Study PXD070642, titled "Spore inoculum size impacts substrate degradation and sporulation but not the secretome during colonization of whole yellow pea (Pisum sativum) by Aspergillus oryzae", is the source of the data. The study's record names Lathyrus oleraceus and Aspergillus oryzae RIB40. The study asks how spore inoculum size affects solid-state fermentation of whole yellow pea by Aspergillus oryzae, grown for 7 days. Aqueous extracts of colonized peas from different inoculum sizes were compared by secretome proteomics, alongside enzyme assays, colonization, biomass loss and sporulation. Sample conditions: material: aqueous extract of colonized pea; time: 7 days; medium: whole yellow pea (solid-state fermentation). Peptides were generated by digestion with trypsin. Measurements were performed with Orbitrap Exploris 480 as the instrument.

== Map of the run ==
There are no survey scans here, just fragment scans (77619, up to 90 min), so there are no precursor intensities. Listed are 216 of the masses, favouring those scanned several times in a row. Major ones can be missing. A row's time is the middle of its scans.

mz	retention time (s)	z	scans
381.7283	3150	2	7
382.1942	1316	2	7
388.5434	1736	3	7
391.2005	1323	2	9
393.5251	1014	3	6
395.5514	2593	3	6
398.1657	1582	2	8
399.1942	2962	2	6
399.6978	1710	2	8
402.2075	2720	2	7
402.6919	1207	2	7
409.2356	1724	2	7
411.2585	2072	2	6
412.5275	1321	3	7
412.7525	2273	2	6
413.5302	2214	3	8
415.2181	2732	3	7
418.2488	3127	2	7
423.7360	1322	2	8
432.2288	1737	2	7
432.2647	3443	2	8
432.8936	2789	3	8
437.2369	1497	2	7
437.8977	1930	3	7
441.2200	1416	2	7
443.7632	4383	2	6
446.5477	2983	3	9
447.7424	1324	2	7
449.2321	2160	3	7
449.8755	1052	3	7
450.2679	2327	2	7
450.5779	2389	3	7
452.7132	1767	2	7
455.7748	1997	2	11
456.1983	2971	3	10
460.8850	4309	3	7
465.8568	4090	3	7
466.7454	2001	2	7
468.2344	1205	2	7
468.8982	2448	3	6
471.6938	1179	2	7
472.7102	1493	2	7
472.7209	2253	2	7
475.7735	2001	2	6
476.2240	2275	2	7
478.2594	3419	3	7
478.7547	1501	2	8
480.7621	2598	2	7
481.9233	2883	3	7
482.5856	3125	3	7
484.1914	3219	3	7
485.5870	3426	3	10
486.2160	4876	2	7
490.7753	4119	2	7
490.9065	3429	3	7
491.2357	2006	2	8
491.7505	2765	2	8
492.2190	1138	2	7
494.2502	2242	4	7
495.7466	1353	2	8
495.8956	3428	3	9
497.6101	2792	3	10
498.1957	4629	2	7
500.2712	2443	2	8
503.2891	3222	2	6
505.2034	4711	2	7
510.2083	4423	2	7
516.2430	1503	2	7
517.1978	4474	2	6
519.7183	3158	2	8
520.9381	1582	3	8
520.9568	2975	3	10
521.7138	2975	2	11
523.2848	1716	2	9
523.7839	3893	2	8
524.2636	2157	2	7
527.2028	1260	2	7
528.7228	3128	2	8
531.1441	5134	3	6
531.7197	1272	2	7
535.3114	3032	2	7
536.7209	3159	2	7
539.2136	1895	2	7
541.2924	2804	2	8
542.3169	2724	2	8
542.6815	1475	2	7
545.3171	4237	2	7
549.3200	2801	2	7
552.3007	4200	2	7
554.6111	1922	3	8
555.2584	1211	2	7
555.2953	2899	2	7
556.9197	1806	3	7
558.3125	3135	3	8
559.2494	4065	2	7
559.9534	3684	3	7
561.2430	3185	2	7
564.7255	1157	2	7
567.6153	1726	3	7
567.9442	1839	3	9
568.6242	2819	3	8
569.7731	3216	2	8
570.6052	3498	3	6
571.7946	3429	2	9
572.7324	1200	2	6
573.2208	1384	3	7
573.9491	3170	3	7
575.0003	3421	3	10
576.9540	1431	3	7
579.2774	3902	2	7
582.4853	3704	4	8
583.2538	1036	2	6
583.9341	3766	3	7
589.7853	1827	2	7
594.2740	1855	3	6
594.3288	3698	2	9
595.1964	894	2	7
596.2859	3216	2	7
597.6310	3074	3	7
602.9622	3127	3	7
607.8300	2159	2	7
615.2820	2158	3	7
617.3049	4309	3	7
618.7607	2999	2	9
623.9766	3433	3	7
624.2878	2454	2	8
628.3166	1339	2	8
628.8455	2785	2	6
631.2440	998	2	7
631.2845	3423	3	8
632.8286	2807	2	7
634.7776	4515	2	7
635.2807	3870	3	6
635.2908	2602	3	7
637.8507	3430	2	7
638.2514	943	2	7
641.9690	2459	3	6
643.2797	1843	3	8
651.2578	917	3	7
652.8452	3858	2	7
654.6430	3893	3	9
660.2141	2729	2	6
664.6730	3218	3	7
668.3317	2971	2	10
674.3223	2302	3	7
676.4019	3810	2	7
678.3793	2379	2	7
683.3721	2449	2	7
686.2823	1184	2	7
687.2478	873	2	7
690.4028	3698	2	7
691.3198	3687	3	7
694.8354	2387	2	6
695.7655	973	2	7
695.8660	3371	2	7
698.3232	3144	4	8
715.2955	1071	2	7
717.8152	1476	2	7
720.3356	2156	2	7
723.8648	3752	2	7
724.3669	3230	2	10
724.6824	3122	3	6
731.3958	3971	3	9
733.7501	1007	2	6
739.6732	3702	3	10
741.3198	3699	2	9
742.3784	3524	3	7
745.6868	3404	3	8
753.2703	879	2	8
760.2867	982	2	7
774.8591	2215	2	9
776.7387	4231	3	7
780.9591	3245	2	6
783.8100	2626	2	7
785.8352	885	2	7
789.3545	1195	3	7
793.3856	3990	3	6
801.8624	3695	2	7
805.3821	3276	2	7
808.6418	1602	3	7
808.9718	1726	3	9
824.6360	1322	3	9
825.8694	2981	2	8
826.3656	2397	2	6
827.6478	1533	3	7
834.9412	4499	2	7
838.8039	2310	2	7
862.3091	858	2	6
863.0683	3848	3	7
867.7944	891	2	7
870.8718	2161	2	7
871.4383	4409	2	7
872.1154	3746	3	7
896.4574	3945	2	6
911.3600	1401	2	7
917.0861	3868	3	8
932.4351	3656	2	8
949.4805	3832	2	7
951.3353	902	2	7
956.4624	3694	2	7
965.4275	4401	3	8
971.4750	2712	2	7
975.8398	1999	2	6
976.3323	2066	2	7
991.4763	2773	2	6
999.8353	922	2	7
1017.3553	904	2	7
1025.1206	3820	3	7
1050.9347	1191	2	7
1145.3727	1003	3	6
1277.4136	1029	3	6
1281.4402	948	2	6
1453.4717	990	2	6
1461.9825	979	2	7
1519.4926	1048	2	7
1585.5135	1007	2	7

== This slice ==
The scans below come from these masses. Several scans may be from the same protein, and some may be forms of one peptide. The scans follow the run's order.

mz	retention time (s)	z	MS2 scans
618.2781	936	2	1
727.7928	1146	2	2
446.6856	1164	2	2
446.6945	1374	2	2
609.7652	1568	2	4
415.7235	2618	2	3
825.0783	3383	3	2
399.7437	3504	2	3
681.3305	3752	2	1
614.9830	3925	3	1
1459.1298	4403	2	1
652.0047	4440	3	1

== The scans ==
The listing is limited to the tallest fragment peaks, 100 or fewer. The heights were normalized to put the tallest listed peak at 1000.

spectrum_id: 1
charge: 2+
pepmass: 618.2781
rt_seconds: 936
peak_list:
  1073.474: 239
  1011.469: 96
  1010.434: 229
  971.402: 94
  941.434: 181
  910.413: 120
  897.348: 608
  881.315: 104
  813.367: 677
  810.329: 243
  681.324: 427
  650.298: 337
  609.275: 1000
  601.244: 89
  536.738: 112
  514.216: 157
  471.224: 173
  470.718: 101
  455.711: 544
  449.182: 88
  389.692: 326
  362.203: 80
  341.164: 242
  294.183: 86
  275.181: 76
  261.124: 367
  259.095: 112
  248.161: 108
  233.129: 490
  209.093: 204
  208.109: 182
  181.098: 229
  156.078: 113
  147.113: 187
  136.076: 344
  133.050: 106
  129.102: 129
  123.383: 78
Likeliest peptide: QPISC(+57.02)C(+57.02)QNTK
How sure: 99%
Also possible: none found
Identified fragments: y1-H2O = 129.102, y1 = 147.113, b2-H2O = 208.109, b2-NH3 = 209.093, y2 = 248.161, y3 = 362.203, y7++ = 449.182, parent-H2O++ = 609.275, y5 = 650.298, y6 = 810.329, y7 = 897.348, y8 = 1010.434

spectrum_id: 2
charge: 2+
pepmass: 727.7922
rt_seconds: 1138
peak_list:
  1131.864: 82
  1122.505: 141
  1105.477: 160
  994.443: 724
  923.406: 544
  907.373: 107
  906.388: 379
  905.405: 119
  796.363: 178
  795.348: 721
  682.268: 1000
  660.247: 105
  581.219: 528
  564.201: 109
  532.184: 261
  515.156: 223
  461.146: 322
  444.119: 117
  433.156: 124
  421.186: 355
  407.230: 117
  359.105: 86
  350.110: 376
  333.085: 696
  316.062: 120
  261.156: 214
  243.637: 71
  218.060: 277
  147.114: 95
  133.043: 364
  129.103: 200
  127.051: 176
Likeliest peptide: C(+57.02)GDQAQLTC(+57.02)C(+57.02)NK
How sure: 99%
Also possible: none found
Identified fragments: y1-H2O = 129.103, a1 = 133.043, y1 = 147.114, b2 = 218.060, y2 = 261.156, b3 = 333.085, y3 = 421.186, b4-NH3 = 444.119, b4 = 461.146, b5-NH3 = 515.156, b5 = 532.184, y4-NH3 = 564.201, y4 = 581.219, b6 = 660.247, y5 = 682.268, y6 = 795.348, y7-H2O = 905.405, y7-NH3 = 906.388, y7 = 923.406, y8 = 994.443, y9-NH3 = 1105.477, y9 = 1122.505

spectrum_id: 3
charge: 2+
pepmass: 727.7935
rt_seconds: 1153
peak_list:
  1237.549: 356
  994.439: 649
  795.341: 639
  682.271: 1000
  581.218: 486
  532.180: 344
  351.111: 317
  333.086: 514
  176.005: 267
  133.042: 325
Same precursor as scan 2 and at about the same time. Shared peaks include that scan's b3, b5, y4, y5, y6 and y8.
Likeliest peptide: C(+57.02)GDQAQLTC(+57.02)C(+57.02)NK
How sure: 99%
Also possible: none found
Identified fragments: a1 = 133.042, b3 = 333.086, b5 = 532.180, y4 = 581.218, y5 = 682.271, y6 = 795.341, y8 = 994.439, y10 = 1237.549

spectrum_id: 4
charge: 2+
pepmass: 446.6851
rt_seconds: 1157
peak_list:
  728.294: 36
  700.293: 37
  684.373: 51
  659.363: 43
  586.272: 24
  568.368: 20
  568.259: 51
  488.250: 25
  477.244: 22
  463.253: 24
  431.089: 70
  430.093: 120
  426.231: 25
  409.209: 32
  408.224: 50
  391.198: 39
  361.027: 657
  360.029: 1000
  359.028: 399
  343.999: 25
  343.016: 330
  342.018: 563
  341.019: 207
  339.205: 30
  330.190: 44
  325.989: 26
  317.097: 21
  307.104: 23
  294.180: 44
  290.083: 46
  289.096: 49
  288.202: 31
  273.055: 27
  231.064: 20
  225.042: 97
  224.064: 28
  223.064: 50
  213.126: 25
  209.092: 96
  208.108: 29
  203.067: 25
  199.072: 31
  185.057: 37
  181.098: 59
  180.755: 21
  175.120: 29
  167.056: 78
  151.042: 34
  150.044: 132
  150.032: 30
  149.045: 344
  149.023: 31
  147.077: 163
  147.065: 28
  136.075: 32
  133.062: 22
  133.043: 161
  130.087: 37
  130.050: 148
Likeliest peptide: QPISC(+57.02)C(+57.02)Q
How sure: 60%
Also possible: none found
Identified fragments: y1-NH3 = 130.050, imm C(cam) = 133.043, y1 = 147.077, b2-H2O = 208.108, b2-NH3 = 209.092, y2-H2O = 289.096, y2-NH3 = 290.083, y2 = 307.104, b3 = 339.205, b4-H2O = 408.224, b4-NH3 = 409.209, b4 = 426.231, b5-H2O = 568.259, b5 = 586.272, b6-H2O = 728.294

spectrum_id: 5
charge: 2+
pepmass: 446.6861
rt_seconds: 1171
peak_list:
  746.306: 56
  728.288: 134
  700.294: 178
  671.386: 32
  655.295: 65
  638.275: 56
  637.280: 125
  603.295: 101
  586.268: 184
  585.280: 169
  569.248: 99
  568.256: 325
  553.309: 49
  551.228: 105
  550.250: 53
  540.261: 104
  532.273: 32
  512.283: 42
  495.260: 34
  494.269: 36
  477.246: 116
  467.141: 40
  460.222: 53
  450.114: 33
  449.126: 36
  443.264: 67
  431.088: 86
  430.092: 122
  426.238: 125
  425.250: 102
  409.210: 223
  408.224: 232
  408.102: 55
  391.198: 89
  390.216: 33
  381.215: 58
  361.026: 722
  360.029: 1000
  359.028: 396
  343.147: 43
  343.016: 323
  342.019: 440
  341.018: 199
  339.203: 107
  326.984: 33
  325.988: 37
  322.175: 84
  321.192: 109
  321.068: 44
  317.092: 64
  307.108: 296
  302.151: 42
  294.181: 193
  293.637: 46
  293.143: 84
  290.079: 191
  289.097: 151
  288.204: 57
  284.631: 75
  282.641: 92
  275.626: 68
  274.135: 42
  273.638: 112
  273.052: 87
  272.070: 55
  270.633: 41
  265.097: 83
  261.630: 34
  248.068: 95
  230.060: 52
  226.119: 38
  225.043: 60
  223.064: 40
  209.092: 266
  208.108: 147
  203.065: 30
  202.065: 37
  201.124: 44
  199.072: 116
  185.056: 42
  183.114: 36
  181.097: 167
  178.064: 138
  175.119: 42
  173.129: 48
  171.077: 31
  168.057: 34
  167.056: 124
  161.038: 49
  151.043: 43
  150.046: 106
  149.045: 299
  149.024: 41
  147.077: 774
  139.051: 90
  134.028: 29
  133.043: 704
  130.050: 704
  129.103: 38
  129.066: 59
Likeliest peptide: QPISC(+57.02)C(+57.02)Q
How sure: 95%
Also possible: none found
Identified fragments: y1-H2O = 129.066, y1-NH3 = 130.050, imm C(cam) = 133.043, y1 = 147.077, b2-H2O = 208.108, b2-NH3 = 209.092, b2 = 226.119, y2-H2O = 289.097, y2-NH3 = 290.079, y2 = 307.108, b3-H2O = 321.192, b3-NH3 = 322.175, b3 = 339.203, int SC(+57.02)C(+57.02) = 408.102, b4-H2O = 408.224, b4-NH3 = 409.210, b4 = 426.238, y3-H2O = 449.126, y3-NH3 = 450.114, y3 = 467.141, b5-H2O = 568.256, b5-NH3 = 569.248, b5 = 586.268, b6-H2O = 728.288, b6 = 746.306

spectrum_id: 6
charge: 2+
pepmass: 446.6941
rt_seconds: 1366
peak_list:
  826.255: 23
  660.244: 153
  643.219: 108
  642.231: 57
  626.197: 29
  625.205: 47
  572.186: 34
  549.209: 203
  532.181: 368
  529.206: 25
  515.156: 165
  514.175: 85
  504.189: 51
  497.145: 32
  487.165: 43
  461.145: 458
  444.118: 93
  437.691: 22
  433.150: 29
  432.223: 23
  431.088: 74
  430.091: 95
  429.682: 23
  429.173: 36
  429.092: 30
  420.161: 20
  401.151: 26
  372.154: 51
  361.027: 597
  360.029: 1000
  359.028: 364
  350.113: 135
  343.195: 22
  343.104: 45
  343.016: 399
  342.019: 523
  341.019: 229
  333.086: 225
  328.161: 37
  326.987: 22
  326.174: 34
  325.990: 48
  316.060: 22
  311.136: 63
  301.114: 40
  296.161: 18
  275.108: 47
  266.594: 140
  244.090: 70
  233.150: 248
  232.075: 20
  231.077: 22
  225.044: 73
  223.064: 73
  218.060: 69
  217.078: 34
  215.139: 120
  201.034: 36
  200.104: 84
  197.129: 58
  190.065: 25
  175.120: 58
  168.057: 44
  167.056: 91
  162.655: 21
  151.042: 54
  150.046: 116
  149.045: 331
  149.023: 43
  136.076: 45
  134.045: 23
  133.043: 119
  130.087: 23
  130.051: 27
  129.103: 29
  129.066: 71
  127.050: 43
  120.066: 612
Compared with scan 2, the neutral mass is about 562.20 Da lighter. Recurring here: scan 2's b2, b3, b4, b5 and b6. Shifted by that mass: that scan's y6 to 233.150 (y2 here).
Likeliest peptide: C(+57.02)GDQAQLT
How sure: 99%
Also possible: none found
Identified fragments: y1 = 120.066, a1 = 133.043, a1 13C = 134.045, a2 = 190.065, y2-H2O = 215.139, b2 = 218.060, y2 = 233.150, int GDQ = 301.114, int QAQ = 328.161, b3 = 333.086, y3-H2O = 343.195, int GDQA = 372.154, a4 = 433.150, parent-H2O++ = 437.691, b4-NH3 = 444.118, b4 = 461.145, a5 = 504.189, b5-H2O = 514.175, b5-NH3 = 515.156, b5 = 532.181, b6-H2O = 642.231, b6-NH3 = 643.219, b6 = 660.244

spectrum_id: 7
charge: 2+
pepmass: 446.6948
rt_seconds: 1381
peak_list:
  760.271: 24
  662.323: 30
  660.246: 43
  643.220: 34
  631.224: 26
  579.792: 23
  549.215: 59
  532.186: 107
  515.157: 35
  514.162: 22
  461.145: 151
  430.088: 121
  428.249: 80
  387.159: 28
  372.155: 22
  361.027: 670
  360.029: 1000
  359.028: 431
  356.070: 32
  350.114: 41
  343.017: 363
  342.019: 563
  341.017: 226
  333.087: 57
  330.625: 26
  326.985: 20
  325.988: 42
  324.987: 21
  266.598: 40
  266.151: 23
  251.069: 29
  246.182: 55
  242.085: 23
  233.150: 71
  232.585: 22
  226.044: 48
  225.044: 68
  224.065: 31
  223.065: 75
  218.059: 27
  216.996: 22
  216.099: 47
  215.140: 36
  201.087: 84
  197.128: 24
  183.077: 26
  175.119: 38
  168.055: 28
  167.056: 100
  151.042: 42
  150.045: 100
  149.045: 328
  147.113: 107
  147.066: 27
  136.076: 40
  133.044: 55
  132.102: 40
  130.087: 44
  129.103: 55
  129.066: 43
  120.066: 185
The same precursor as scan 6 and at about the same time. The peaks in common include scan 6's b2, b3, b4, b5, b6, y1 and y2.
Likeliest peptide: C(+57.02)GDQAQLT
How sure: 85%
Also possible: none found
Identified fragments: y1 = 120.066, a1 = 133.044, y2-H2O = 215.140, b2 = 218.059, y2 = 233.150, b3 = 333.087, b4 = 461.145, b5-NH3 = 515.157, b5 = 532.186, b6-NH3 = 643.220, b6 = 660.246

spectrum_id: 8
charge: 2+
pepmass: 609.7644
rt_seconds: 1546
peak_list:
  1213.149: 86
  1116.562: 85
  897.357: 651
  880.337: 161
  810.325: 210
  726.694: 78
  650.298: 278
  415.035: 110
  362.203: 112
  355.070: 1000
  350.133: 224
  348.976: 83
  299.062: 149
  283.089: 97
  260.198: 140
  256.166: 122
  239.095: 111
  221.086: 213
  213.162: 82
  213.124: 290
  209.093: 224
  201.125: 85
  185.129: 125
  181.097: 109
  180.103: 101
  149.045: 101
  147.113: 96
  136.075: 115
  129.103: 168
Relative to scan 1, the neutral mass is about 17.03 Da lighter. Shared peaks include that scan's y1, y3, y5, y6 and y7.
Likeliest peptide: (-17.03)-QPISC(+57.02)C(+57.02)QNTK
How sure: 99%
Also possible: none found
Identified fragments: y1-H2O = 129.103, y1 = 147.113, a2 = 181.097, b2 = 209.093, y3 = 362.203, y5 = 650.298, y6 = 810.325, y7-NH3 = 880.337, y7 = 897.357

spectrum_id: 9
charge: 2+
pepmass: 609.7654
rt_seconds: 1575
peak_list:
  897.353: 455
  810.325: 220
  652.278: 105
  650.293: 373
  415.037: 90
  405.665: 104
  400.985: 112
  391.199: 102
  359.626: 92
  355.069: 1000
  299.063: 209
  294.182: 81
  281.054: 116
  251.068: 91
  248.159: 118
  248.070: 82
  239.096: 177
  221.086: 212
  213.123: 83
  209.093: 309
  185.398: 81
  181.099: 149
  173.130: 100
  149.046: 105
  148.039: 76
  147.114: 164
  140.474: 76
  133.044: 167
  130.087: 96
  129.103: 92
Same precursor as scan 8 and at about the same time. Shared peaks include that scan's b2, y1, y5, y6 and y7.
Likeliest peptide: (-17.03)-QPISC(+57.02)C(+57.02)QNTK
How sure: 99%
Also possible: none found
Identified fragments: y1-H2O = 129.103, y1-NH3 = 130.087, imm C(cam) = 133.044, y1 = 147.114, a2 = 181.099, b2 = 209.093, int SC(+57.02) = 248.070, y2 = 248.159, a3 = 294.182, b4-H2O = 391.199, y6++ = 405.665, y5 = 650.293, y6 = 810.325, y7 = 897.353

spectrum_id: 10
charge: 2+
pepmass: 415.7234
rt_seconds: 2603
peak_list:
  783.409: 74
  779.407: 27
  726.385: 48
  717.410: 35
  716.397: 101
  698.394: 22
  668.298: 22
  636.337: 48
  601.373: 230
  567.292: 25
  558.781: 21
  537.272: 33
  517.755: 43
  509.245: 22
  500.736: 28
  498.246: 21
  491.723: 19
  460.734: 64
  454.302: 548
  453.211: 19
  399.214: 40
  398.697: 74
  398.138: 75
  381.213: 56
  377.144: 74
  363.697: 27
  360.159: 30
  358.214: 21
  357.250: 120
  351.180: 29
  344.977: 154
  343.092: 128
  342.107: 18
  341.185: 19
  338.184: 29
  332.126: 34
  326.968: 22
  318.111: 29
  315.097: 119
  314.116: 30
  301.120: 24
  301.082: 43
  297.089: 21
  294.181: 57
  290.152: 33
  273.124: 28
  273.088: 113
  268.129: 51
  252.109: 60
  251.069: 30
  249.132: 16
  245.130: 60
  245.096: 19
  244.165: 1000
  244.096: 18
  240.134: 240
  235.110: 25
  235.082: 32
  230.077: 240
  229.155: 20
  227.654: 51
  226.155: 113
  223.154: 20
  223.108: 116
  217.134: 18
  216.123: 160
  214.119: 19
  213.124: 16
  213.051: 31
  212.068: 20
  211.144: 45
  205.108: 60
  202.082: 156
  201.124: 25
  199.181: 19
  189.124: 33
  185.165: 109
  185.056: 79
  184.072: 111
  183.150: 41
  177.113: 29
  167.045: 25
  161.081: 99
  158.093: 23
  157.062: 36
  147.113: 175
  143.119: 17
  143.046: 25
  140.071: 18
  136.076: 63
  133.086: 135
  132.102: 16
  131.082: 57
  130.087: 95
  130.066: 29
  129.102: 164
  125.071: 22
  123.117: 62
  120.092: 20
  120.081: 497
Likeliest peptide: NDFPLPK
How sure: 99%
Also possible: none found
Identified fragments: imm F = 120.081, y1-H2O = 129.102, y1-NH3 = 130.087, y1 = 147.113, int PL-CO = 183.150, a2 = 202.082, int PL = 211.144, b2-H2O = 212.068, b2-NH3 = 213.051, int FP-CO = 217.134, y2-H2O = 226.155, y4++ = 227.654, b2 = 230.077, y2 = 244.165, int FP = 245.130, y3 = 357.250, int FPL = 358.214, b3 = 377.144, y4 = 454.302, y5 = 601.373, y6 = 716.397

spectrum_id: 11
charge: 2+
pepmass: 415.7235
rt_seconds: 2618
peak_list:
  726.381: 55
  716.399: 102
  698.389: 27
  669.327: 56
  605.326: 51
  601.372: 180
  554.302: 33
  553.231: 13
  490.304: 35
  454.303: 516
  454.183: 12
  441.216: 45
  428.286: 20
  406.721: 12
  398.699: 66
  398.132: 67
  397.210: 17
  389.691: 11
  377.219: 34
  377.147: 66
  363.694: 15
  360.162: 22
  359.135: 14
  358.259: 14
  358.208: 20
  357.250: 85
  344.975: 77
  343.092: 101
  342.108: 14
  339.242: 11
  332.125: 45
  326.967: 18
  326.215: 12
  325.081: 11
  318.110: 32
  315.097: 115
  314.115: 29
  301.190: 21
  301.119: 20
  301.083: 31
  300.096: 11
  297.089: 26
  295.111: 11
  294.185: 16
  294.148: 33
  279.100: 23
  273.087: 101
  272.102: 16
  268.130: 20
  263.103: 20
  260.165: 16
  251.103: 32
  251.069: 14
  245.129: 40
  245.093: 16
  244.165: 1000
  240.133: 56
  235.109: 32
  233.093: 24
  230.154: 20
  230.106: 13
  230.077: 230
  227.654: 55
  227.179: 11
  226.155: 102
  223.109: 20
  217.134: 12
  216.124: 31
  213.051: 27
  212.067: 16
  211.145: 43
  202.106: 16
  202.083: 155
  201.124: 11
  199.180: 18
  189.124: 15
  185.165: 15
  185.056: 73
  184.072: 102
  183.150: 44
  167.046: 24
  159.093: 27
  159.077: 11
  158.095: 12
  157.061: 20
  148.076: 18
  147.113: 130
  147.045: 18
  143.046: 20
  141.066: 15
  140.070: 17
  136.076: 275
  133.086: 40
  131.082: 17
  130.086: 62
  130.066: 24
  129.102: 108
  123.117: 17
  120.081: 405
The same precursor as scan 10 and at about the same time. Recurring here: that scan's b3, y1, y2, y3, y4, y4++, y5 and y6.
Likeliest peptide: NDFPLPK
How sure: 99%
Also possible: none found
Identified fragments: imm F = 120.081, y1-H2O = 129.102, y1-NH3 = 130.086, y1 = 147.113, int PL-CO = 183.150, a2 = 202.083, int PL = 211.145, b2-H2O = 212.067, b2-NH3 = 213.051, int FP-CO = 217.134, y2-H2O = 226.155, y4++ = 227.654, b2 = 230.077, int DF-CO = 235.109, y2 = 244.165, int FP = 245.129, int DF = 263.103, y5++ = 301.190, y3-H2O = 339.242, y3 = 357.250, b3-H2O = 359.135, b3 = 377.147, parent-H2O++ = 406.721, y4 = 454.303, y5 = 601.372, y6-H2O = 698.389, y6 = 716.399

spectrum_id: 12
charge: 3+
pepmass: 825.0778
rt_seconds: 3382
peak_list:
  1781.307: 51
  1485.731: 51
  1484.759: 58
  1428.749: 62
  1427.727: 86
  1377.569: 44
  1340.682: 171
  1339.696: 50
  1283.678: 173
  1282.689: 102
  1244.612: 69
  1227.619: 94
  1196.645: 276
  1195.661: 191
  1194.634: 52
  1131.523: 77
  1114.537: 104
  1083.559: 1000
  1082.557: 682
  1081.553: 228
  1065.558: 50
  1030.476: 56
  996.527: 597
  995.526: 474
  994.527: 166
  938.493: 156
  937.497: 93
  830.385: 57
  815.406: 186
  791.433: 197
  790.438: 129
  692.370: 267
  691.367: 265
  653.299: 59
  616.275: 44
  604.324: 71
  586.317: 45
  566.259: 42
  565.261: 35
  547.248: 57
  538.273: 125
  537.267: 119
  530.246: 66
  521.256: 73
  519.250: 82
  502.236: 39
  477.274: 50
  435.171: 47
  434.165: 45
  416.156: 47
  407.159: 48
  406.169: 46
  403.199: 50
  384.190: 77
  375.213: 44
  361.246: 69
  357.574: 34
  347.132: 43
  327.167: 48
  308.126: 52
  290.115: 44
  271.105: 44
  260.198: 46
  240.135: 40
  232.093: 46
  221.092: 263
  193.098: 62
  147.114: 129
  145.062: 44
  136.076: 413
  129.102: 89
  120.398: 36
Likeliest peptide: unidentified

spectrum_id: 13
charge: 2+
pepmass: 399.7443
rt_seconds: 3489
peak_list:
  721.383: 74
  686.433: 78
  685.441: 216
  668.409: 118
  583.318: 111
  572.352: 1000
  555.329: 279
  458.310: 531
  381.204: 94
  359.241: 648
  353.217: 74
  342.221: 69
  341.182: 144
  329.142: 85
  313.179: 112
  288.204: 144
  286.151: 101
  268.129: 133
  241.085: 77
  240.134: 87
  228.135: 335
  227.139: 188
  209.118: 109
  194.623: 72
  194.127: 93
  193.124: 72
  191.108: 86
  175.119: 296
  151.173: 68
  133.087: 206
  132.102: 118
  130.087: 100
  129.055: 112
Likeliest peptide: (+42.01)-ALNVALR
How sure: 99%
Also possible: none found
Identified fragments: y1 = 175.119, b2 = 227.139, int LN = 228.135, y2 = 288.204, b3 = 341.182, y3 = 359.241, y4 = 458.310, y5-NH3 = 555.329, y5 = 572.352, y6-NH3 = 668.409, y6 = 685.441

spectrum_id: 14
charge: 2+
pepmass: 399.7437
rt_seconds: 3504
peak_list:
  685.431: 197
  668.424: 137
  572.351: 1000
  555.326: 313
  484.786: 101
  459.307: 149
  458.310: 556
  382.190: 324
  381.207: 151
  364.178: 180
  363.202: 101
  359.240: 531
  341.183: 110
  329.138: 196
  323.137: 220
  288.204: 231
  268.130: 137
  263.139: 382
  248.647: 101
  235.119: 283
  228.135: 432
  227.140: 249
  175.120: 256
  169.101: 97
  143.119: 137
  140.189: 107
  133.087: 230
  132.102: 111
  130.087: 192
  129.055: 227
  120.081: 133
Same precursor as scan 13 and at about the same time. Shared peaks include scan 13's b2, b3, y1, y2, y3, y4, y5 and y6.
Likeliest peptide: (+42.01)-ALNVALR
How sure: 99%
Also possible: none found
Identified fragments: y1 = 175.120, b2 = 227.140, int LN = 228.135, y2 = 288.204, b3 = 341.183, y3 = 359.240, y4 = 458.310, y5-NH3 = 555.326, y5 = 572.351, y6 = 685.431

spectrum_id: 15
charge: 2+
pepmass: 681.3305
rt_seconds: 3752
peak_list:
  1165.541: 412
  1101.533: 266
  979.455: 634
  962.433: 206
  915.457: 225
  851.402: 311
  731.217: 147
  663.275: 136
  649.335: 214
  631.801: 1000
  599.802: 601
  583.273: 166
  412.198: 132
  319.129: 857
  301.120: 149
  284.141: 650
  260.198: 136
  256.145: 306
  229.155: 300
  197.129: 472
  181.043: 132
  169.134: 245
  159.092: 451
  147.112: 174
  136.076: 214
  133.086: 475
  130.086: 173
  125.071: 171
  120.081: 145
Likeliest peptide: VPWQEEWM(+15.99)IK
How sure: 98%
Also possible: none found
Identified fragments: y1-NH3 = 130.086, y1 = 147.112, imm W = 159.092, a2 = 169.134, b2 = 197.129, int PW-CO = 256.145, y2 = 260.198, int PW = 284.141, int PWQ = 412.198, y8++ = 583.273, y9-CH4SO++ = 599.802, y9++ = 631.801, parent-CH4SO++ = 649.335, y6 = 851.402, y7-CH4SO = 915.457, y7-NH3 = 962.433, y7 = 979.455, y8-CH4SO = 1101.533, y8 = 1165.541

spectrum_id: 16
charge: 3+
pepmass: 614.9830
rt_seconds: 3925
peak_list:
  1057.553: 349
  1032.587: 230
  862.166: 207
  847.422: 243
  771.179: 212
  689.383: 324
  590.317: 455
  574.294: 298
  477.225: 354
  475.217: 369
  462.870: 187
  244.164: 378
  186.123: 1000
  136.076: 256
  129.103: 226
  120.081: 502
Likeliest peptide: no reliable match

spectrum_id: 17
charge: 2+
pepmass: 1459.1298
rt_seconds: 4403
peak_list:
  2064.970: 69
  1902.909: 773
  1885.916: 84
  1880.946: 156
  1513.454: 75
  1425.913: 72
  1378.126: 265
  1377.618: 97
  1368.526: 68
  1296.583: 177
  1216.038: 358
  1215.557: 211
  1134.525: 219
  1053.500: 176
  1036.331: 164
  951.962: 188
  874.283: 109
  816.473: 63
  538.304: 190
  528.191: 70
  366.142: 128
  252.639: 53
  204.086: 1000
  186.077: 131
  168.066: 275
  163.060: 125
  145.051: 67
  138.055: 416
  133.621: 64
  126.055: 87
Likeliest peptide: no reliable match

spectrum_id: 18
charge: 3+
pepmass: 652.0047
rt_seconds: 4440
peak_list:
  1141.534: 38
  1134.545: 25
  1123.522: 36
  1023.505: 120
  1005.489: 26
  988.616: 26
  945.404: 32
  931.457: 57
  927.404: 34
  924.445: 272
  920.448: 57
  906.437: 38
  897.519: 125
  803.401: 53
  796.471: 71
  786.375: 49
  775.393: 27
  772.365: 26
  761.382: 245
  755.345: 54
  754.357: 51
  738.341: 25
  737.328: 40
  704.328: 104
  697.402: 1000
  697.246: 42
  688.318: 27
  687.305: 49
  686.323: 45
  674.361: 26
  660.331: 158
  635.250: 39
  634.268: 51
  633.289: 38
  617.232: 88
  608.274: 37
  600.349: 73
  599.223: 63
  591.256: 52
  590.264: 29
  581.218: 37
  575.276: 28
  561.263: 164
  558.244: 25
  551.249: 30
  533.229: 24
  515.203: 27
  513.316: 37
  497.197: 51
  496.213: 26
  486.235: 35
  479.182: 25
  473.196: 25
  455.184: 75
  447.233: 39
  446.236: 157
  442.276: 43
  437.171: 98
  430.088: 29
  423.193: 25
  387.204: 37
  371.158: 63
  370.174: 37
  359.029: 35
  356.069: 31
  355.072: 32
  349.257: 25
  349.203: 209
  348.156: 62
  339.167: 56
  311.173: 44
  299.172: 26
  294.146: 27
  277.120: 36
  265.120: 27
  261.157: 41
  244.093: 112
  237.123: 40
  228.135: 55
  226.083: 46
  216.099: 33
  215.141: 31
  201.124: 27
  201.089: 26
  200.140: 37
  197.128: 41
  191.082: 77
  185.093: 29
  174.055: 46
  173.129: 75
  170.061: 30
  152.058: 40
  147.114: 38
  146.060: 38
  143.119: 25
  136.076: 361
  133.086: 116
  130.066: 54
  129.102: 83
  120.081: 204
Likeliest peptide: QSTAYGFWLTVPSAPVAR via the M+3 peak
How sure: 90%
Also possible: none found
Identified fragments: imm F = 120.081, imm Y = 136.076, b2 = 216.099, y7++ = 349.203, b4-H2O = 370.174, b4-NH3 = 371.158, int STAY = 423.193, y4 = 442.276, y5 = 513.316, b5 = 551.249, b6-H2O = 590.264, y6 = 600.349, b6 = 608.274, y7 = 697.402, b7-H2O = 737.328, b7 = 755.345, y8 = 796.471, y9 = 897.519

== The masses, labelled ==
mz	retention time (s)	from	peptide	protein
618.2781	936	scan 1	QPISC(+57.02)C(+57.02)QNTK	rolA
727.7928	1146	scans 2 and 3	C(+57.02)GDQAQLTC(+57.02)C(+57.02)NK	rolA
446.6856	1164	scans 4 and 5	QPISC(+57.02)C(+57.02)Q	rolA
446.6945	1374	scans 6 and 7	C(+57.02)GDQAQLT	rolA
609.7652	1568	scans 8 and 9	(-17.03)-QPISC(+57.02)C(+57.02)QNTK	rolA
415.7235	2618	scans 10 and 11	NDFPLPK	rolA
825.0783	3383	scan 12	not assigned	-
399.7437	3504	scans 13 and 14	(+42.01)-ALNVALR	DNA, SC010 (Q2TXM2)
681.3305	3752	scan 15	VPWQEEWM(+15.99)IK	DNA, SC010 (Q2TXM2)
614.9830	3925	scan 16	not assigned	-
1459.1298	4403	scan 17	not assigned	-
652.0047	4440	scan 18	QSTAYGFWLTVPSAPVAR via the M+3 peak	DNA, SC010 (Q2TXM2)

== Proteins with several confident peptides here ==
- Scans 1, 2, 3, 5, 6, 7, 8, 9, 10 and 11: 5 peptides of Class I hydrophobin A (rolA, Q2U3W7). These scans cover residues 35-41, 52-63 and 121-130 of its 151 residues. Scan 4 may belong here too.
- Scans 13, 14, 15 and 18: 3 peptides of DNA, SC010 (AO090010000089, Q2TXM2). These scans cover residues 2-8, 14-31 and 80-89 of its 115 residues.